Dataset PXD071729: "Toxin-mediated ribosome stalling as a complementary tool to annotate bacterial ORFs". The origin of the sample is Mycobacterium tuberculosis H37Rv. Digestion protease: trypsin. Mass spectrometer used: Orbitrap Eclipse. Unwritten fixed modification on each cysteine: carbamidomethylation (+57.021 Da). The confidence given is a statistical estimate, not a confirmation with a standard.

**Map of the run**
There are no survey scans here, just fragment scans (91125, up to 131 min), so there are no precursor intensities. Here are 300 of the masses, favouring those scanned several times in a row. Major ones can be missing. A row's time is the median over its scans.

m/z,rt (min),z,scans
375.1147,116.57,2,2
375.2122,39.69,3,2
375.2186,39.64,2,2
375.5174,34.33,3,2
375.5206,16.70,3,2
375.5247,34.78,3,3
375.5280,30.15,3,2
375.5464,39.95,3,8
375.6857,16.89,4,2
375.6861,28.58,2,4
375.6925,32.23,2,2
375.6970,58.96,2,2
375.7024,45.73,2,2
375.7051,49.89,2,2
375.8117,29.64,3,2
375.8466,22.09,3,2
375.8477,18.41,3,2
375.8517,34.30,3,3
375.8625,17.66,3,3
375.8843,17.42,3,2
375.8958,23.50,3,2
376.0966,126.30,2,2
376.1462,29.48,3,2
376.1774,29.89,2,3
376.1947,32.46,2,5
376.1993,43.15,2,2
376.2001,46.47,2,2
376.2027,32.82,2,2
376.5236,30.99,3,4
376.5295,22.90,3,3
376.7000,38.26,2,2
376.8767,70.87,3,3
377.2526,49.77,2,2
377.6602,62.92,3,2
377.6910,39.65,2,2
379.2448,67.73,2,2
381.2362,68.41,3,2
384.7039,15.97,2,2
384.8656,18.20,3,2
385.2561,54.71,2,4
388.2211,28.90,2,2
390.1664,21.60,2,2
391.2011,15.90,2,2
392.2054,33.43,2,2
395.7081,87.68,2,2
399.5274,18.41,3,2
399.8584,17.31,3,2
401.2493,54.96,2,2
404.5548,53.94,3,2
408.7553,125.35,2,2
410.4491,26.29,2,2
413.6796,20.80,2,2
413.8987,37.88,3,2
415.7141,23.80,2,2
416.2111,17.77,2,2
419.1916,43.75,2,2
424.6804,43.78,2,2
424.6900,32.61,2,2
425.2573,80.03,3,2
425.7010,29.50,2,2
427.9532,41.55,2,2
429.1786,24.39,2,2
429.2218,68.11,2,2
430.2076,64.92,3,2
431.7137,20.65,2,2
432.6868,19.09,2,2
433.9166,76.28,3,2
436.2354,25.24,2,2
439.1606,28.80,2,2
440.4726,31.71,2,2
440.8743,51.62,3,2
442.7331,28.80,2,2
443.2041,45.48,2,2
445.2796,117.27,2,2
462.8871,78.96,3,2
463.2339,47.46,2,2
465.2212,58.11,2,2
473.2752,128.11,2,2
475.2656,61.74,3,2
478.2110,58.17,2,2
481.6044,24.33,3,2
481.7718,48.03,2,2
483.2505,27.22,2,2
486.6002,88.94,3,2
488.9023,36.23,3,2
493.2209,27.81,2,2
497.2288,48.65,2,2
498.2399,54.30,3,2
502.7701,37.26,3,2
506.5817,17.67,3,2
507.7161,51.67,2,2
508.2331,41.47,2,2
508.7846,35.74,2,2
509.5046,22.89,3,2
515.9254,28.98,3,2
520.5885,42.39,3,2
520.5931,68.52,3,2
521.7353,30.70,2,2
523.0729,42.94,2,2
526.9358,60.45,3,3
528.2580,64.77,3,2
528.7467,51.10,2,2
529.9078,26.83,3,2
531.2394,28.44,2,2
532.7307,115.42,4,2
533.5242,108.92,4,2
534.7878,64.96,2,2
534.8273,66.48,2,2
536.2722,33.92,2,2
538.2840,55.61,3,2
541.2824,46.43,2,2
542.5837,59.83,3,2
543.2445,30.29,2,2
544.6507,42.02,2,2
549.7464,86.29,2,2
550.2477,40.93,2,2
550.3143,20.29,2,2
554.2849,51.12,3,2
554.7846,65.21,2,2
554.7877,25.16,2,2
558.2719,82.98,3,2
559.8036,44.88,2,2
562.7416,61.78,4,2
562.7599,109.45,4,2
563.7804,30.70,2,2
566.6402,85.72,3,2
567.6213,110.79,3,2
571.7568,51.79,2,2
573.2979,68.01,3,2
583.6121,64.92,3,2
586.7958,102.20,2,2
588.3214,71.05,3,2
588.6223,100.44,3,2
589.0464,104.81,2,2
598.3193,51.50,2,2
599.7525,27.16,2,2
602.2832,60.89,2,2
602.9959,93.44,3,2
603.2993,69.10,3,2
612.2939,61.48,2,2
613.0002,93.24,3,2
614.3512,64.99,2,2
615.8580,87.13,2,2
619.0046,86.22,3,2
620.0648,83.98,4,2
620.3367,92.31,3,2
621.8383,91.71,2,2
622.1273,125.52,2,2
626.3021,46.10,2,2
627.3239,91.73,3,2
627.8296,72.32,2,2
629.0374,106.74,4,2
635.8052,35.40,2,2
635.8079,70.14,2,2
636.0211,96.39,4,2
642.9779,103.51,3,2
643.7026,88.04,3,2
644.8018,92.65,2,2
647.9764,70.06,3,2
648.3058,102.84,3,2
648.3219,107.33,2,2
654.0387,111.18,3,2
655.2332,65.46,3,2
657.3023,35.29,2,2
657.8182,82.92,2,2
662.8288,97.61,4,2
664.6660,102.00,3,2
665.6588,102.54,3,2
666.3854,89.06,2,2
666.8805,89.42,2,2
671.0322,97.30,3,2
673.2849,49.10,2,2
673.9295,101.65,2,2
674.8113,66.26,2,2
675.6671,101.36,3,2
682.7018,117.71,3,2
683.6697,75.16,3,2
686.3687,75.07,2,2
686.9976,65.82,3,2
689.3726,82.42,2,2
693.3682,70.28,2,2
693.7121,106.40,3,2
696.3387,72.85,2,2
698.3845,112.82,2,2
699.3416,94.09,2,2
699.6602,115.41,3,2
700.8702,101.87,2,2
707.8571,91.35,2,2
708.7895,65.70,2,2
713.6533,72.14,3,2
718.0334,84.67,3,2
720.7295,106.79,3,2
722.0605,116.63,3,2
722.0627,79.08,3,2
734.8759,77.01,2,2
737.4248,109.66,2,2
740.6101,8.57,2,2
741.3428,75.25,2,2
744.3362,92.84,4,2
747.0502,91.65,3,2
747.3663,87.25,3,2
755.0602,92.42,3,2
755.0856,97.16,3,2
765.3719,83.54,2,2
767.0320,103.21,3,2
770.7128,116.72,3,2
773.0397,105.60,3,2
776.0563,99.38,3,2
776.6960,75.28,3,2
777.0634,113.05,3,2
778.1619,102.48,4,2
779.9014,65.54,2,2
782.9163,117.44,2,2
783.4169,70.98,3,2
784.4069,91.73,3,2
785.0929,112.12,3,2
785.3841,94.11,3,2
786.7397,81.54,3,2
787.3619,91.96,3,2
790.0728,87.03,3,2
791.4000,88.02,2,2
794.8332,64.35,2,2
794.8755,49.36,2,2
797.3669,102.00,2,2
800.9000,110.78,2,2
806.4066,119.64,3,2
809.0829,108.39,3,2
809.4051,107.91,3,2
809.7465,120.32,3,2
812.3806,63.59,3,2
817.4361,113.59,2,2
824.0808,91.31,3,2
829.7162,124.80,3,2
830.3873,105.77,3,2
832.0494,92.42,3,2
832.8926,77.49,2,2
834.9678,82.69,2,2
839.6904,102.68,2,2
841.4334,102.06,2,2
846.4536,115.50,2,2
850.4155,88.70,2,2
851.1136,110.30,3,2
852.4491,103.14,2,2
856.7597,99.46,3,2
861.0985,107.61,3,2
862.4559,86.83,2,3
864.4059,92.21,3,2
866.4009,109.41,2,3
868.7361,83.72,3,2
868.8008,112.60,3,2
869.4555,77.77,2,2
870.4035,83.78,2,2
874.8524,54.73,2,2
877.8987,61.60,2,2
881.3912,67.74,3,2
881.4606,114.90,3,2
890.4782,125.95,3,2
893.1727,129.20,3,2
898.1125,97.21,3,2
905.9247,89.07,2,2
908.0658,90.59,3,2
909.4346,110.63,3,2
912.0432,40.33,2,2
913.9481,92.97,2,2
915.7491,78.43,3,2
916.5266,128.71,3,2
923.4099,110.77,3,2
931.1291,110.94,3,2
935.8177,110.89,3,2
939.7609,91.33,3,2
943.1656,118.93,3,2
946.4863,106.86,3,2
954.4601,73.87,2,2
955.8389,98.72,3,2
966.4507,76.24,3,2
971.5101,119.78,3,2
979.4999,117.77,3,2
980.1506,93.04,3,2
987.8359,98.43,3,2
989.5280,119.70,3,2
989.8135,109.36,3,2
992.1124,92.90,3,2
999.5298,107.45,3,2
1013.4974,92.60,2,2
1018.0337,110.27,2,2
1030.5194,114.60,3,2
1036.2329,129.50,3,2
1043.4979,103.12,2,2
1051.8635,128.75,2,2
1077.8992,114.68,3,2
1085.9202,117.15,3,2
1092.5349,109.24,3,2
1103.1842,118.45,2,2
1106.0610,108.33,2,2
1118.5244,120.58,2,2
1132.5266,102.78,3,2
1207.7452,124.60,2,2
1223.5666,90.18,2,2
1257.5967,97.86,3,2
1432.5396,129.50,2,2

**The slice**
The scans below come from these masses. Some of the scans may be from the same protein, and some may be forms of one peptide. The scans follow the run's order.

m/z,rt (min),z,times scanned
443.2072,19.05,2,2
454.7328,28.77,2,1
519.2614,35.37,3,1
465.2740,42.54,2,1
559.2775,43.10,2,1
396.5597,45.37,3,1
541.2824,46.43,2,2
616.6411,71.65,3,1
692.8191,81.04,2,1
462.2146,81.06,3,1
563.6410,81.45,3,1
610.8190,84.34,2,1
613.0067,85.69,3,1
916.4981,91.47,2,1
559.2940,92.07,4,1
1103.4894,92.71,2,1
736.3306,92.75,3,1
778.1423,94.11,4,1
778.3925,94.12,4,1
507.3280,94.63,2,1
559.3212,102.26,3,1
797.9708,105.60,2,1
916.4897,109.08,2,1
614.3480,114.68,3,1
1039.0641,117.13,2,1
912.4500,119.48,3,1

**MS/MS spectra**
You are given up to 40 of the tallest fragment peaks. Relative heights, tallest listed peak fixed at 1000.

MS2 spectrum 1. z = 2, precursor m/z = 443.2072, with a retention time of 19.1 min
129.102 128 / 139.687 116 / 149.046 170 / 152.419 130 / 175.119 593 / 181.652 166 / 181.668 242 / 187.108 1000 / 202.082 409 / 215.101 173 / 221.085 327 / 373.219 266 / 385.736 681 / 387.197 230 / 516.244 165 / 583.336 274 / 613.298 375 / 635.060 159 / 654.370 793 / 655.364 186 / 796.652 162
Best match: SNAPEPDR
Conf.: near certain
Assignments: 175.12 [y1], 387.20 [y3], 516.24 [y4], 613.30 [y5], 202.08 [b2]

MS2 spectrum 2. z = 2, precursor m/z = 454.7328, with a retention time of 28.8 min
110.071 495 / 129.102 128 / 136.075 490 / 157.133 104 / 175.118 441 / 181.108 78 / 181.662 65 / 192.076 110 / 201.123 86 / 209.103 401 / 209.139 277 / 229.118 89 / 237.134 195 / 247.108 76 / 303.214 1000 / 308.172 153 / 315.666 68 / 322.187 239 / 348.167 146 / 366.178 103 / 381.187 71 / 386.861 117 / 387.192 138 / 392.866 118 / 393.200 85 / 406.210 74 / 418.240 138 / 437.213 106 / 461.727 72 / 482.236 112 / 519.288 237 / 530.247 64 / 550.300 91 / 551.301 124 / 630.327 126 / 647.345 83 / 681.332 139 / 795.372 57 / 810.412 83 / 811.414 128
Best match: LNAQGYSR
Conf.: near certain
Assignments: 175.12 [y1], 482.24 [y4], 681.33 [y6], 795.37 [y7], 136.08 [imm Y]

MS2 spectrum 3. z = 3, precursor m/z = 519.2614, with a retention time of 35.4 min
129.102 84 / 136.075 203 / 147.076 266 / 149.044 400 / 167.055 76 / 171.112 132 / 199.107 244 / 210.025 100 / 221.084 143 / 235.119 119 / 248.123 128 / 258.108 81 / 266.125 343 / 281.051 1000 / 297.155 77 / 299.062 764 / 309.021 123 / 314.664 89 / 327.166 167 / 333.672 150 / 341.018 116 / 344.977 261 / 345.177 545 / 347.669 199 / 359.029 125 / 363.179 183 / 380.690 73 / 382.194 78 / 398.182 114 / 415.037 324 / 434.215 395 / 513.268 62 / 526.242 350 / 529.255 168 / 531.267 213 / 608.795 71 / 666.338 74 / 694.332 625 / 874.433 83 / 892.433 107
Best match: GPGKPFADEKPCPR
Conf.: toss-up
Assignments: 529.26 [y4], 608.80 [y10++], 513.27 [p-H2O+++]
Likely interfering peptide: YPHQPAPTGA, charge 2, m/z 519.75; its peaks: 147.08 [y2], 248.12 [y3], 345.18 [y4], 398.18 [b3], 526.24 [b4], 694.33 [b6], 892.43 [b8]

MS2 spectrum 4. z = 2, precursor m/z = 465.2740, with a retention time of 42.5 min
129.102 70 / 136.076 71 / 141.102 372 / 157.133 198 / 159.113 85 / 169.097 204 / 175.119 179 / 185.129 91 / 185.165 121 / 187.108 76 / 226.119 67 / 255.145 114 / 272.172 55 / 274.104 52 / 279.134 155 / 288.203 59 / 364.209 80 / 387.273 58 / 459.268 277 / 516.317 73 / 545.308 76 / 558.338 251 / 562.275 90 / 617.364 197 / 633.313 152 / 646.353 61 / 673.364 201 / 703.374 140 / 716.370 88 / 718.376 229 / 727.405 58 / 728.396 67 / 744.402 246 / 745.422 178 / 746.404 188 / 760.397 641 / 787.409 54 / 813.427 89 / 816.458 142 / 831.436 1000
Best match: LAQTEVIR
Conf.: near certain
Assignments: 175.12 [y1], 288.20 [y2], 387.27 [y3], 516.32 [y4], 617.36 [y5], 745.42 [y6], 816.46 [y7], 185.13 [b2], 727.41 [y6-H2O], 728.40 [y6-NH3], 364.21 [y6-H2O++], 157.13 [a2]
Likely interfering peptide: VSADVGGGLR, charge 2, m/z 465.75; its peaks: 187.11 [b2], 459.27 [y5], 558.34 [y6], 673.36 [y7], 744.40 [y8], 831.44 [y9]

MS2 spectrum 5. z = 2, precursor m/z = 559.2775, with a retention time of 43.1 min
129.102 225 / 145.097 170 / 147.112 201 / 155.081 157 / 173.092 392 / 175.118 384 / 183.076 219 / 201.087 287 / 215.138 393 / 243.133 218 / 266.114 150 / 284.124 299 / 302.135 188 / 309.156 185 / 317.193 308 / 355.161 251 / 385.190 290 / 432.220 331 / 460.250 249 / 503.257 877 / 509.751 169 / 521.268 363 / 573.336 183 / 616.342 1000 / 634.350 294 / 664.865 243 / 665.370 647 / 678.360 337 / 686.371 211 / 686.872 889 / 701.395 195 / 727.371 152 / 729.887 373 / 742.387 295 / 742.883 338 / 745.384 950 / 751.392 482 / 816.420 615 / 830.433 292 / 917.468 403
Best match: EATAELADAAR
Conf.: near certain
Assignments: 175.12 [y1], 317.19 [y3], 432.22 [y4], 503.26 [y5], 616.34 [y6], 745.38 [y7], 816.42 [y8], 917.47 [y9], 201.09 [b2], 302.14 [b3], 727.37 [y7-H2O], 183.08 [b2-H2O], 284.12 [b3-H2O], 355.16 [b4-H2O], 173.09 [a2], 215.14 [int. EL-CO], 243.13 [int. EL]

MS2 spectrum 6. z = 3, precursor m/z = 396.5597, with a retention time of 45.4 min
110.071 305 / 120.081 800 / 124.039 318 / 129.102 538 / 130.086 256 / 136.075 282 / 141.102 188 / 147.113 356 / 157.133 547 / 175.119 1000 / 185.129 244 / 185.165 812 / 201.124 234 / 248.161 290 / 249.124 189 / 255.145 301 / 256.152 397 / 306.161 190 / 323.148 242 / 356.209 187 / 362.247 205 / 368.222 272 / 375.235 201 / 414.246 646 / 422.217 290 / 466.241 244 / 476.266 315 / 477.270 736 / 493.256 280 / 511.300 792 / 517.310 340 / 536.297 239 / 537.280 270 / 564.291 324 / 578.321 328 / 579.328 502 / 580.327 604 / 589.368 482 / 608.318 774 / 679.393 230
Best match: AGGHVAALPAAPR
Conf.: near certain
Assignments: 175.12 [y1], 414.25 [y4], 511.30 [y5], 256.15 [y5++], 323.15 [b4], 422.22 [b5], 493.26 [b6], 564.29 [b7], 255.15 [y2-NH3], 536.30 [a7], 110.07 [imm H]

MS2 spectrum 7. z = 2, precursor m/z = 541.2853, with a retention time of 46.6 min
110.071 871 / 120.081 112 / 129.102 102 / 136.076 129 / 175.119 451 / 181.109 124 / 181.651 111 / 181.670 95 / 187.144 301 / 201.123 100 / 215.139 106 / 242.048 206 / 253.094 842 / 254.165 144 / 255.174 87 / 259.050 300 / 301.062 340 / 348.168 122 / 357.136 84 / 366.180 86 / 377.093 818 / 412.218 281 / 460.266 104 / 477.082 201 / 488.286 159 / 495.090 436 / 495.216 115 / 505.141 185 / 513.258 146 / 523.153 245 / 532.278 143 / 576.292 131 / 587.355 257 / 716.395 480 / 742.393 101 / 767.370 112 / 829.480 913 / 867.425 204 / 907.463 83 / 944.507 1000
Best match: HDIEVVVDR
Conf.: near certain
Assignments: 175.12 [y1], 488.29 [y4], 587.36 [y5], 716.40 [y6], 829.48 [y7], 944.51 [y8], 253.09 [b2], 366.18 [b3], 495.22 [b4], 907.46 [b8], 348.17 [b3-H2O], 532.28 [p-H2O++], 110.07 [imm H]

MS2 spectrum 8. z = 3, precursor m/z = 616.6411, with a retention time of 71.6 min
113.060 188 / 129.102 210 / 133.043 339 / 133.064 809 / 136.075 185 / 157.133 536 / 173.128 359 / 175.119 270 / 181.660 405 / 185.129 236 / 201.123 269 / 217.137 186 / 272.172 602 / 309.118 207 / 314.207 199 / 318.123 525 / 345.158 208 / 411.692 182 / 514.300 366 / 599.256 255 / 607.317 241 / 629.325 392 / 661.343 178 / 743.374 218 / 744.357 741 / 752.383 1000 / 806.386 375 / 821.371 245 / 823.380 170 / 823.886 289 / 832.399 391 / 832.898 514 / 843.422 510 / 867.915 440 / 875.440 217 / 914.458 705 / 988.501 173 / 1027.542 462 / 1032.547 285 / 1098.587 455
Best match: LACPNGHALAVDDLEPR
Conf.: near certain
Assignments: 175.12 [y1], 272.17 [y2], 514.30 [y4], 629.33 [y5], 744.36 [y6], 843.42 [y7], 914.46 [y8], 1027.54 [y9], 1098.59 [y10], 752.38 [y14++], 832.40 [y15++], 867.92 [y16++], 185.13 [b2], 345.16 [b3], 821.37 [b8], 743.37 [y14-H2O++], 823.89 [y15-NH3++], 157.13 [a2], 133.04 [imm C(cam)], 832.90 [y15++ isotope]

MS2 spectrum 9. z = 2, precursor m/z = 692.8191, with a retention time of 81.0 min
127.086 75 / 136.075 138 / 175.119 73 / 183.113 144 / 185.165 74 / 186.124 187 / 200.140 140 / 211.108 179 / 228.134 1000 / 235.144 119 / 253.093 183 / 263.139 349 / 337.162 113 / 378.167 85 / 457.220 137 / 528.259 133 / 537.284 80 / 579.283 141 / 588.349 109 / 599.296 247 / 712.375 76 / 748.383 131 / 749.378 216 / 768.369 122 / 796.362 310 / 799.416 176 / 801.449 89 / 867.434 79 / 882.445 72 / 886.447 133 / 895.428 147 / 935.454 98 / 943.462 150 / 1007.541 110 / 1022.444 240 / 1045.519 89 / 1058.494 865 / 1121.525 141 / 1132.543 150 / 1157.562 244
Best match: DHSYLGFNEFR
Conf.: very likely
Assignments: 175.12 [y1], 882.45 [y7], 1045.52 [y8], 1132.54 [y9], 253.09 [b2], 136.08 [imm Y]

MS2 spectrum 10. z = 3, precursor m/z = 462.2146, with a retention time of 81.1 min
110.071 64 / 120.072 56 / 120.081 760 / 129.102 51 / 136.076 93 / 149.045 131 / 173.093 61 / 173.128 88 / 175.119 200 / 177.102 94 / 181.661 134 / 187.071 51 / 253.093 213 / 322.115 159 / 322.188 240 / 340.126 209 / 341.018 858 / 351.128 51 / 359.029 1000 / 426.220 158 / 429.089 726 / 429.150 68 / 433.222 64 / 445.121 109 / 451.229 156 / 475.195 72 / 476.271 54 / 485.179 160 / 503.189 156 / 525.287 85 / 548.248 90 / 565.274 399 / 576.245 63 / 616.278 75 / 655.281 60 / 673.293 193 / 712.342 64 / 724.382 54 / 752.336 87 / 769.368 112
Best match: DHSYLGFNEFR
Conf.: near certain
Assignments: 175.12 [y1], 322.19 [y2], 451.23 [y3], 565.27 [y4], 712.34 [y5], 769.37 [y6], 253.09 [b2], 340.13 [b3], 503.19 [b4], 616.28 [b5], 673.29 [b6], 433.22 [y3-H2O], 548.25 [y4-NH3], 752.34 [y6-NH3], 322.12 [b3-H2O], 485.18 [b4-H2O], 655.28 [b6-H2O], 475.20 [a4], 110.07 [imm H], 120.08 [imm F], 136.08 [imm Y]

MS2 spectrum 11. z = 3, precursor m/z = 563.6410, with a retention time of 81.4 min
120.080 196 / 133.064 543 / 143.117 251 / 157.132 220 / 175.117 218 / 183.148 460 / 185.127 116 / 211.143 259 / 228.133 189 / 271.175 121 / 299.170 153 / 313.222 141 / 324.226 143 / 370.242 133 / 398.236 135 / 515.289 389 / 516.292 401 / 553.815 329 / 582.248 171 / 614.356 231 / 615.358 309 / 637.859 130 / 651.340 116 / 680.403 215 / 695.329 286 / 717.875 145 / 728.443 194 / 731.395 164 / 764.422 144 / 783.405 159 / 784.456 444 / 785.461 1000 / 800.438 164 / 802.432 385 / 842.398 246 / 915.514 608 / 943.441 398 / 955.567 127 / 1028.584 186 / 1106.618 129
Best match: GQQTPAPLLALETHGR
Conf.: very likely
Assignments: 175.12 [y1], 783.41 [y7], 1106.62 [y10], 553.82 [y10++], 637.86 [y12++]
Likely interfering peptide: GLGIGIVPAATR, charge 2, m/z 562.84; its peaks: 228.13 [b3], 398.24 [b5], 515.29 [y5], 614.36 [y6], 784.46 [y8]

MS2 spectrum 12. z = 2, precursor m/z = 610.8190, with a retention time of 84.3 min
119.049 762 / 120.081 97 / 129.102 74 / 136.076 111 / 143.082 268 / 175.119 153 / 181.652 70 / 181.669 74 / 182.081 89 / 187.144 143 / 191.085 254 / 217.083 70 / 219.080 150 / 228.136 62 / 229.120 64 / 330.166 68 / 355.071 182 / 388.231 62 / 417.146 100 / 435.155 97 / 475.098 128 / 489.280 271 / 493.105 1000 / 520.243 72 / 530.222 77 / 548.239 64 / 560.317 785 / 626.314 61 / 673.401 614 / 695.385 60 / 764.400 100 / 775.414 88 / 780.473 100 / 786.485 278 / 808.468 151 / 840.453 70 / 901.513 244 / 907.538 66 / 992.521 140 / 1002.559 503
Best match: SMTDLLATAAAR
Conf.: near certain
Assignments: 175.12 [y1], 388.23 [y4], 489.28 [y5], 560.32 [y6], 673.40 [y7], 786.49 [y8], 901.51 [y9], 1002.56 [y10], 219.08 [b2], 435.16 [b4], 548.24 [b5], 417.15 [b4-H2O], 191.09 [a2], 520.24 [a5], 143.08 [int. AA], 217.08 [int. TD], 229.12 [int. DL], 330.17 [int. TDL]

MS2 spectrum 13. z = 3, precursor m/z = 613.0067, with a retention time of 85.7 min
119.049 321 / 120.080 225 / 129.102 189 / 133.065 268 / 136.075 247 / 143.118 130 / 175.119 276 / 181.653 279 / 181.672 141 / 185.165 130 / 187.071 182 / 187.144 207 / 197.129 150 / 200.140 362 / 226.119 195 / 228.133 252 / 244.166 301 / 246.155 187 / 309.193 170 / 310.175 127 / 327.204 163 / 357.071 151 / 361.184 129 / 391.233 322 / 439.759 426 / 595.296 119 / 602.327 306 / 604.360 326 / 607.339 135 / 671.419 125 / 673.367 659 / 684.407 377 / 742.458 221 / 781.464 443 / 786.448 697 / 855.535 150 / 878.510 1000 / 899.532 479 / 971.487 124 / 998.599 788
Best match: LTAYVAGGPQPPPVAELR with an M+1 precursor
Conf.: toss-up
Assignments: 175.12 [y1], 684.41 [y6], 781.46 [y7], 391.23 [y7++], 878.51 [y8], 439.76 [y8++], 197.13 [b2-H2O], 187.14 [a2], 228.13 [int. VAG], 136.08 [imm Y]

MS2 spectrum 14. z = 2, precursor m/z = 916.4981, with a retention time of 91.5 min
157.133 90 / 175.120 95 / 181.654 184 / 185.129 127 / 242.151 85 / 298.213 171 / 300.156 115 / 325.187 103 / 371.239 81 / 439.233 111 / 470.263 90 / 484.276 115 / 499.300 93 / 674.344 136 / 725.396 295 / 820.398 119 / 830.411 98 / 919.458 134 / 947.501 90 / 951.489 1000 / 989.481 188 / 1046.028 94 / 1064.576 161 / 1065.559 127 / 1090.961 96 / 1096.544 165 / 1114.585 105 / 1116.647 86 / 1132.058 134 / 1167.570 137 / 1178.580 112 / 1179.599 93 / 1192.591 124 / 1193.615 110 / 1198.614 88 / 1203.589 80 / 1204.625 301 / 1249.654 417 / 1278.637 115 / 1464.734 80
Best match: ALLADVGQLPEPEQPVR
Conf.: near certain
Assignments: 175.12 [y1], 371.24 [y3], 499.30 [y4], 725.40 [y6], 951.49 [y8], 1064.58 [y9], 1249.65 [y11], 185.13 [b2], 298.21 [b3], 484.28 [b5], 157.13 [a2], 242.15 [int. QL], 300.16 [int. LAD], 325.19 [int. QPV]

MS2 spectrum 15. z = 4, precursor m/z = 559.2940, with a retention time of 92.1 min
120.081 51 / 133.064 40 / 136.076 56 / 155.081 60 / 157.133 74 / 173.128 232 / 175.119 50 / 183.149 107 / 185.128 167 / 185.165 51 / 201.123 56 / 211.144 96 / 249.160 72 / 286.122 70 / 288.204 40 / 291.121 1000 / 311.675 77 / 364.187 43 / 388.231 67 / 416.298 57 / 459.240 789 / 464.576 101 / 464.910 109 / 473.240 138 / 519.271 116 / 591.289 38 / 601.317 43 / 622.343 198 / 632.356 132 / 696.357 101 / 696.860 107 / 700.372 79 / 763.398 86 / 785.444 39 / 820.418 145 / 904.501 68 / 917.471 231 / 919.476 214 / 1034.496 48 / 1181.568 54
Best match: TVYILDEPTTGLHFDDIRK with an M+1 precursor
Conf.: likely
Assignments: 416.30 [y3], 601.32 [y10++], 700.37 [y12++], 201.12 [b2], 364.19 [b3], 696.36 [b18+++], 173.13 [a2], 120.08 [imm F], 136.08 [imm Y]

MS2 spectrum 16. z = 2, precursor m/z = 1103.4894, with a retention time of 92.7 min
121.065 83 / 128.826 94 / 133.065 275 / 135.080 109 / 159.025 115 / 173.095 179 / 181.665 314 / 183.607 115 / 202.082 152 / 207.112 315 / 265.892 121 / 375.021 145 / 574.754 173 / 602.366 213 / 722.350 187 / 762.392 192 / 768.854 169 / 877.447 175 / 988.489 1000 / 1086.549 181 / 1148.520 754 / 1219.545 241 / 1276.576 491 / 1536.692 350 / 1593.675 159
Best match: SFSFNSPYGACPECSGLGIR
Conf.: very likely
Assignments: 602.37 [y6], 762.39 [y7], 988.49 [y9], 1148.52 [y10], 1219.55 [y11], 1276.58 [y12], 1536.69 [y14], 768.85 [y14++], 207.11 [a2], 202.08 [int. NS]

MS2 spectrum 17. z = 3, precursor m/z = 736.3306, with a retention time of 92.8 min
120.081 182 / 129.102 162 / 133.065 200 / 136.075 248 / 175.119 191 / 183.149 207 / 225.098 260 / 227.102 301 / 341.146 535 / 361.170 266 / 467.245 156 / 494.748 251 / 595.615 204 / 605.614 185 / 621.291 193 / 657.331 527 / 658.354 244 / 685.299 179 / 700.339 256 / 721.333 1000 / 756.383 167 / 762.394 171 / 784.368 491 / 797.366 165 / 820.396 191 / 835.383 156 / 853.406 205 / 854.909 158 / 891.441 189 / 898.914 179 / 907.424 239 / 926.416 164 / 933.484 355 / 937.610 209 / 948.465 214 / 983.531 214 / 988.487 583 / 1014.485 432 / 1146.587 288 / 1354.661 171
Best match: SFSFNSPYGACPECSGLGIR with an M+1 precursor
Conf.: toss-up
Assignments: 175.12 [y1], 762.39 [y7], 891.44 [y8], 988.49 [y9], 494.75 [y9++], 120.08 [imm F], 136.08 [imm Y]

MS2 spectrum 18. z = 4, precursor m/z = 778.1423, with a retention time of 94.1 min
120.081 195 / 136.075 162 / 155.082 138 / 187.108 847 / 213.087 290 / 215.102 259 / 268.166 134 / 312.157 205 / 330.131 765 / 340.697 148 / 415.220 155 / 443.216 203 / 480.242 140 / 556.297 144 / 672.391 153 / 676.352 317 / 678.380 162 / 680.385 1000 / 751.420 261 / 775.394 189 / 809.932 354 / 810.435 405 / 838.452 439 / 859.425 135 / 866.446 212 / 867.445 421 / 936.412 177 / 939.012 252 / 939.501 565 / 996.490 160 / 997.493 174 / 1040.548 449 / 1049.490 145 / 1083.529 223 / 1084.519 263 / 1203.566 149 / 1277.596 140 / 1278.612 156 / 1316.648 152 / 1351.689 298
Best match: DVDILLDGEHDPTAPGLPDVTTSAPAVHTR
Conf.: very likely
Assignments: 680.39 [y6], 340.70 [y6++], 751.42 [y7], 838.45 [y8], 939.50 [y9], 1040.55 [y10], 1351.69 [y13], 676.35 [y13++], 809.93 [y16++], 215.10 [b2], 330.13 [b3], 443.22 [b4], 556.30 [b5], 187.11 [a2], 415.22 [a4], 155.08 [int. PG], 213.09 [int. DP], 268.17 [int. PGL], 312.16 [int. PDV], 810.44 [y16++ isotope]

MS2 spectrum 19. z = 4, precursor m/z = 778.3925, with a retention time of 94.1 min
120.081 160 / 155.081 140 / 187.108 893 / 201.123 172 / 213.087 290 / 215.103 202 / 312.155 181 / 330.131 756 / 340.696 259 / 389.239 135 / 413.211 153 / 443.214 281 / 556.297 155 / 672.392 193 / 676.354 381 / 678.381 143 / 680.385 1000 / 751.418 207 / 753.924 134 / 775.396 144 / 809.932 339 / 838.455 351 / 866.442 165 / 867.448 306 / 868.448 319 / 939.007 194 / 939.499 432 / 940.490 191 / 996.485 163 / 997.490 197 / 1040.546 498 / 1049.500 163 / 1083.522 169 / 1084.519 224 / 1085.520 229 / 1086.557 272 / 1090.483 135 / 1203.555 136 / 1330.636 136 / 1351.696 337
Best match: DVDILLDGEHDPTAPGLPDVTTSAPAVHTR with an M+1 precursor
Conf.: very likely
Assignments: 680.39 [y6], 340.70 [y6++], 751.42 [y7], 838.46 [y8], 939.50 [y9], 1040.55 [y10], 1351.70 [y13], 676.35 [y13++], 809.93 [y16++], 215.10 [b2], 330.13 [b3], 443.21 [b4], 556.30 [b5], 187.11 [a2], 155.08 [int. PG], 201.12 [int. VT], 213.09 [int. DP], 312.16 [int. PDV]

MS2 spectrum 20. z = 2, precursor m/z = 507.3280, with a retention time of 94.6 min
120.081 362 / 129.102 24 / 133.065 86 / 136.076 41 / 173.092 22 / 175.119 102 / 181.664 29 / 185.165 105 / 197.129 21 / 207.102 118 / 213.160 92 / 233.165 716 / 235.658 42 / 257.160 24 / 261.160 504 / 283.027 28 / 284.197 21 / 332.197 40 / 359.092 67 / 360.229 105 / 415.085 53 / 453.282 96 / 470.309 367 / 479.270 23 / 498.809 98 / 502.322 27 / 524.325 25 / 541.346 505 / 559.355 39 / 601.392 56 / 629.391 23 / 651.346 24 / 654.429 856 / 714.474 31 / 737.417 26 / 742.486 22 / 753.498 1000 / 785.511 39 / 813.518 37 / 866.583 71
Best match: FLVLAPVVR
Conf.: near certain
Assignments: 175.12 [y1], 470.31 [y4], 235.66 [y4++], 541.35 [y5], 654.43 [y6], 753.50 [y7], 866.58 [y8], 261.16 [b2], 360.23 [b3], 257.16 [y2-NH3], 453.28 [y4-NH3], 524.33 [y5-NH3], 233.17 [a2], 185.17 [int. LV-CO], 197.13 [int. PV], 213.16 [int. LV], 284.20 [int. VLA], 120.08 [imm F]
Likely interfering peptide: QTALVELLK, charge 2, m/z 507.81; its peaks: 502.32 [y4], 601.39 [y5], 714.47 [y6], 785.51 [y7]

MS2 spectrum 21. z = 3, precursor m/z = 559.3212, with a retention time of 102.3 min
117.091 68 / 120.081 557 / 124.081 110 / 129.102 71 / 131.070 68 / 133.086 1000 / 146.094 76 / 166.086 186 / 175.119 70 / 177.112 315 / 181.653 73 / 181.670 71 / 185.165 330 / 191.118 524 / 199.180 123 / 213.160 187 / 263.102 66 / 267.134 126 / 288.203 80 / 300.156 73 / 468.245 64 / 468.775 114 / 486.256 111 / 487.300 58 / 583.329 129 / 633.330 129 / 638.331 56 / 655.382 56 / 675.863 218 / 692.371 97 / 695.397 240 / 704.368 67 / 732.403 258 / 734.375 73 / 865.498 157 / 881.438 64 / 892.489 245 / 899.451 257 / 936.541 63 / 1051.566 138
Best match: IVLGELDAGLHALAAGR
Conf.: near certain
Assignments: 175.12 [y1], 487.30 [y5], 695.40 [y7], 865.50 [y9], 936.54 [y10], 468.78 [y10++], 1051.57 [y11], 675.86 [y14++], 732.40 [y15++], 213.16 [b2], 185.17 [a2], 300.16 [int. LGE]

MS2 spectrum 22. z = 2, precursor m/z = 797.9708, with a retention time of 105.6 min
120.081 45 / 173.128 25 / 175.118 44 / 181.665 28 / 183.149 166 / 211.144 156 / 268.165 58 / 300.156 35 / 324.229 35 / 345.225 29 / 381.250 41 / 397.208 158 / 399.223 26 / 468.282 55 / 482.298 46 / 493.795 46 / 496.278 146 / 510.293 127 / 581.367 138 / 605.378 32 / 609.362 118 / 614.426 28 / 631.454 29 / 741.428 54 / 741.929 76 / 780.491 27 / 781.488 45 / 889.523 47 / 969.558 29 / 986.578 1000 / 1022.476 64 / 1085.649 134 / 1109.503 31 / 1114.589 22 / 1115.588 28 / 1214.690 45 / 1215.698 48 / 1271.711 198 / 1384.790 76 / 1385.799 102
Best match: LPLGEVPGQVFIGLR
Conf.: near certain
Assignments: 175.12 [y1], 345.23 [y3], 605.38 [y5], 889.52 [y8], 986.58 [y9], 493.80 [y9++], 1085.65 [y10], 1214.69 [y11], 1271.71 [y12], 1384.79 [y13], 741.43 [y14++], 211.14 [b2], 324.23 [b3], 381.25 [b4], 510.29 [b5], 609.36 [b6], 969.56 [y9-NH3], 183.15 [a2], 482.30 [a5], 581.37 [a6], 268.17 [int. PLG], 300.16 [int. LGE], 397.21 [int. PLGE], 399.22 [int. LGEV], 496.28 [int. PLGEV], 120.08 [imm F], 741.93 [y14++ isotope], 1215.70 [y11 isotope], 1385.80 [y13 isotope]

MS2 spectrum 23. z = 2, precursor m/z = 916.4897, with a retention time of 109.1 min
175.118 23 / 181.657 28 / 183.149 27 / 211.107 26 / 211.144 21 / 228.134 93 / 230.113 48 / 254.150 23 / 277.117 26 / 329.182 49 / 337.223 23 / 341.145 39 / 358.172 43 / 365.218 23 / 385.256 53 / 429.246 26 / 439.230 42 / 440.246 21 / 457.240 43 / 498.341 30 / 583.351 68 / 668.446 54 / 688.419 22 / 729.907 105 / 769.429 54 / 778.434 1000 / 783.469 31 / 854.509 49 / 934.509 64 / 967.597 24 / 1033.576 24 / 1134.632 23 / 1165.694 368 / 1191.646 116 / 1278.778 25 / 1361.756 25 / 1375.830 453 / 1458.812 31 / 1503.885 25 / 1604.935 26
Best match: FEPPGIGTVGNAFVSALR
Conf.: very likely
Assignments: 175.12 [y1], 934.51 [y9], 1033.58 [y10], 1134.63 [y11], 1191.65 [y12], 1361.76 [y14], 1458.81 [y15], 729.91 [y15++], 778.43 [y16++], 277.12 [b2], 429.25 [y4-NH3], 769.43 [y16-H2O++], 365.22 [int. PPGI]
Likely interfering peptide: VQTGAPLPTLADAVLPLR, charge 2, m/z 916.54; its peaks: 228.13 [b2], 329.18 [b3], 385.26 [y3], 457.24 [b5], 498.34 [y4], 668.45 [y6], 783.47 [y7], 854.51 [y8], 967.60 [y9], 1165.69 [y11], 1278.78 [y12], 1375.83 [y13], 1503.89 [y15], 1604.94 [y16]

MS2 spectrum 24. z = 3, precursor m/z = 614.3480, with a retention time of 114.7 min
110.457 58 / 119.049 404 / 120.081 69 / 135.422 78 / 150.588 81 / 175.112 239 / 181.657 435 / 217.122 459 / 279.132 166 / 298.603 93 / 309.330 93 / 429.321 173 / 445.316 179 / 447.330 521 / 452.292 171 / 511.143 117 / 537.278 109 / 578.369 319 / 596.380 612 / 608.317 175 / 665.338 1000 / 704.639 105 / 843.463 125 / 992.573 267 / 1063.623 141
Best match: APLAVLALGGEALGAATW(+3.99)R
Conf.: long shot
Assignments: 537.28 [y4], 608.32 [y5], 665.34 [y6], 452.29 [b5], 992.57 [b11], 1063.62 [b12]

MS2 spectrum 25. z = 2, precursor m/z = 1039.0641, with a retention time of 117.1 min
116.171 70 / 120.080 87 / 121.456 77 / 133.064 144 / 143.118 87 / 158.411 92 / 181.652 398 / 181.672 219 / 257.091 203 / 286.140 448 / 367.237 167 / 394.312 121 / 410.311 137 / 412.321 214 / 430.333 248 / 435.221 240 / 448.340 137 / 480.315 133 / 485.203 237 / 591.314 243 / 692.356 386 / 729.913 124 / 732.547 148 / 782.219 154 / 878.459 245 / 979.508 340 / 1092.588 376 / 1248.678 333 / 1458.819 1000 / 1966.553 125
Best match: GIDVSFPLGVLTSVTGVSGSGK
Conf.: very likely
Assignments: 435.22 [y5], 591.31 [y7], 692.36 [y8], 878.46 [y10], 979.51 [y11], 1092.59 [y12], 1248.68 [y14], 1458.82 [y16], 729.91 [y16++], 286.14 [b3], 143.12 [a2], 367.24 [int. PLGV], 480.32 [int. PLGVL], 120.08 [imm F]

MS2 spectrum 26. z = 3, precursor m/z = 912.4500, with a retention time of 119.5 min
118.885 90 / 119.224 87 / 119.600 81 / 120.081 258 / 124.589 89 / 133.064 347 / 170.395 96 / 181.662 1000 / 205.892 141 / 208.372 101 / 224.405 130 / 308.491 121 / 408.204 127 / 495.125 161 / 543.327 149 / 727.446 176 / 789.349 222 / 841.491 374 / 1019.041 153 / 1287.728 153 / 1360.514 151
Best match: SIAEVCELSIADCADFLNALTLGPR
Conf.: toss-up
Assignments: 543.33 [y5], 727.45 [y7], 841.49 [y8], 789.35 [b7], 120.08 [imm F]

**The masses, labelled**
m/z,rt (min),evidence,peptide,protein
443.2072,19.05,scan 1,SNAPEPDR,Probable conserved membrane protein (O06311)
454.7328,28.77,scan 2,LNAQGYSR,uvrA
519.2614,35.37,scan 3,GPGKPFADEKPCPR (uncertain),"Rv0738, if the peptide is right"
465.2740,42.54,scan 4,LAQTEVIR,mbtF
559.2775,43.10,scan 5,EATAELADAAR,mbtF
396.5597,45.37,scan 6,AGGHVAALPAAPR,mbtF
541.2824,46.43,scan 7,HDIEVVVDR,uvrA
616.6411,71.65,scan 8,LACPNGHALAVDDLEPR,uvrA
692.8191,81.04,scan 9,DHSYLGFNEFR,mbtF
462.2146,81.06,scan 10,DHSYLGFNEFR,mbtF
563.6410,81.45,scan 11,GQQTPAPLLALETHGR,mbtF
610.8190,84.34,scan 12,SMTDLLATAAAR,mbtF
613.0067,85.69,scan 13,LTAYVAGGPQPPPVAELR with an M+1 precursor (uncertain),"mbtF, if the peptide is right"
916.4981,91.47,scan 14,ALLADVGQLPEPEQPVR,mbtF
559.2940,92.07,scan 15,TVYILDEPTTGLHFDDIRK with an M+1 precursor (uncertain),"uvrA, if the peptide is right"
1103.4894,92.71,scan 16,SFSFNSPYGACPECSGLGIR,uvrA
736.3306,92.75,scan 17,SFSFNSPYGACPECSGLGIR with an M+1 precursor (uncertain),"uvrA, if the peptide is right"
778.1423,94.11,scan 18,DVDILLDGEHDPTAPGLPDVTTSAPAVHTR,mbtF
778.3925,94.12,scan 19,DVDILLDGEHDPTAPGLPDVTTSAPAVHTR with an M+1 precursor,mbtF
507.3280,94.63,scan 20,FLVLAPVVR,uvrA
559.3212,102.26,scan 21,IVLGELDAGLHALAAGR,mbtF
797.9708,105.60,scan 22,LPLGEVPGQVFIGLR,Rv0738
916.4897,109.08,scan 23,FEPPGIGTVGNAFVSALR,cut2
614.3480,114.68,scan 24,APLAVLALGGEALGAATW(+3.99)R (only a guess),"mbtF, if the peptide is right"
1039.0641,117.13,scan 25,GIDVSFPLGVLTSVTGVSGSGK,uvrA
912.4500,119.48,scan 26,SIAEVCELSIADCADFLNALTLGPR (uncertain),"uvrA, if the peptide is right"

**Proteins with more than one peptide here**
- Scans 2, 7, 8, 16, 20 and 25: 6 peptides of UvrABC system protein A (uvrA, P9WQK7). These scans cover residues 149-157, 170-177, 199-207, 255-291 and 639-660 of its 972 residues. Scans 15, 17 and 26 may belong here too.
- Scans 4, 5, 6, 9, 10, 11, 12, 14, 18, 19 and 21: 9 peptides of Peptide synthetase MbtF (Peptide synthase) (mbtF, O05819). These scans cover residues 175-187, 245-255, 337-347, 447-476, 1066-1073, 1179-1195, 1273-1284, 1294-1309 and 1395-1411 of its 1461 residues. Scans 13 and 24 may belong here too.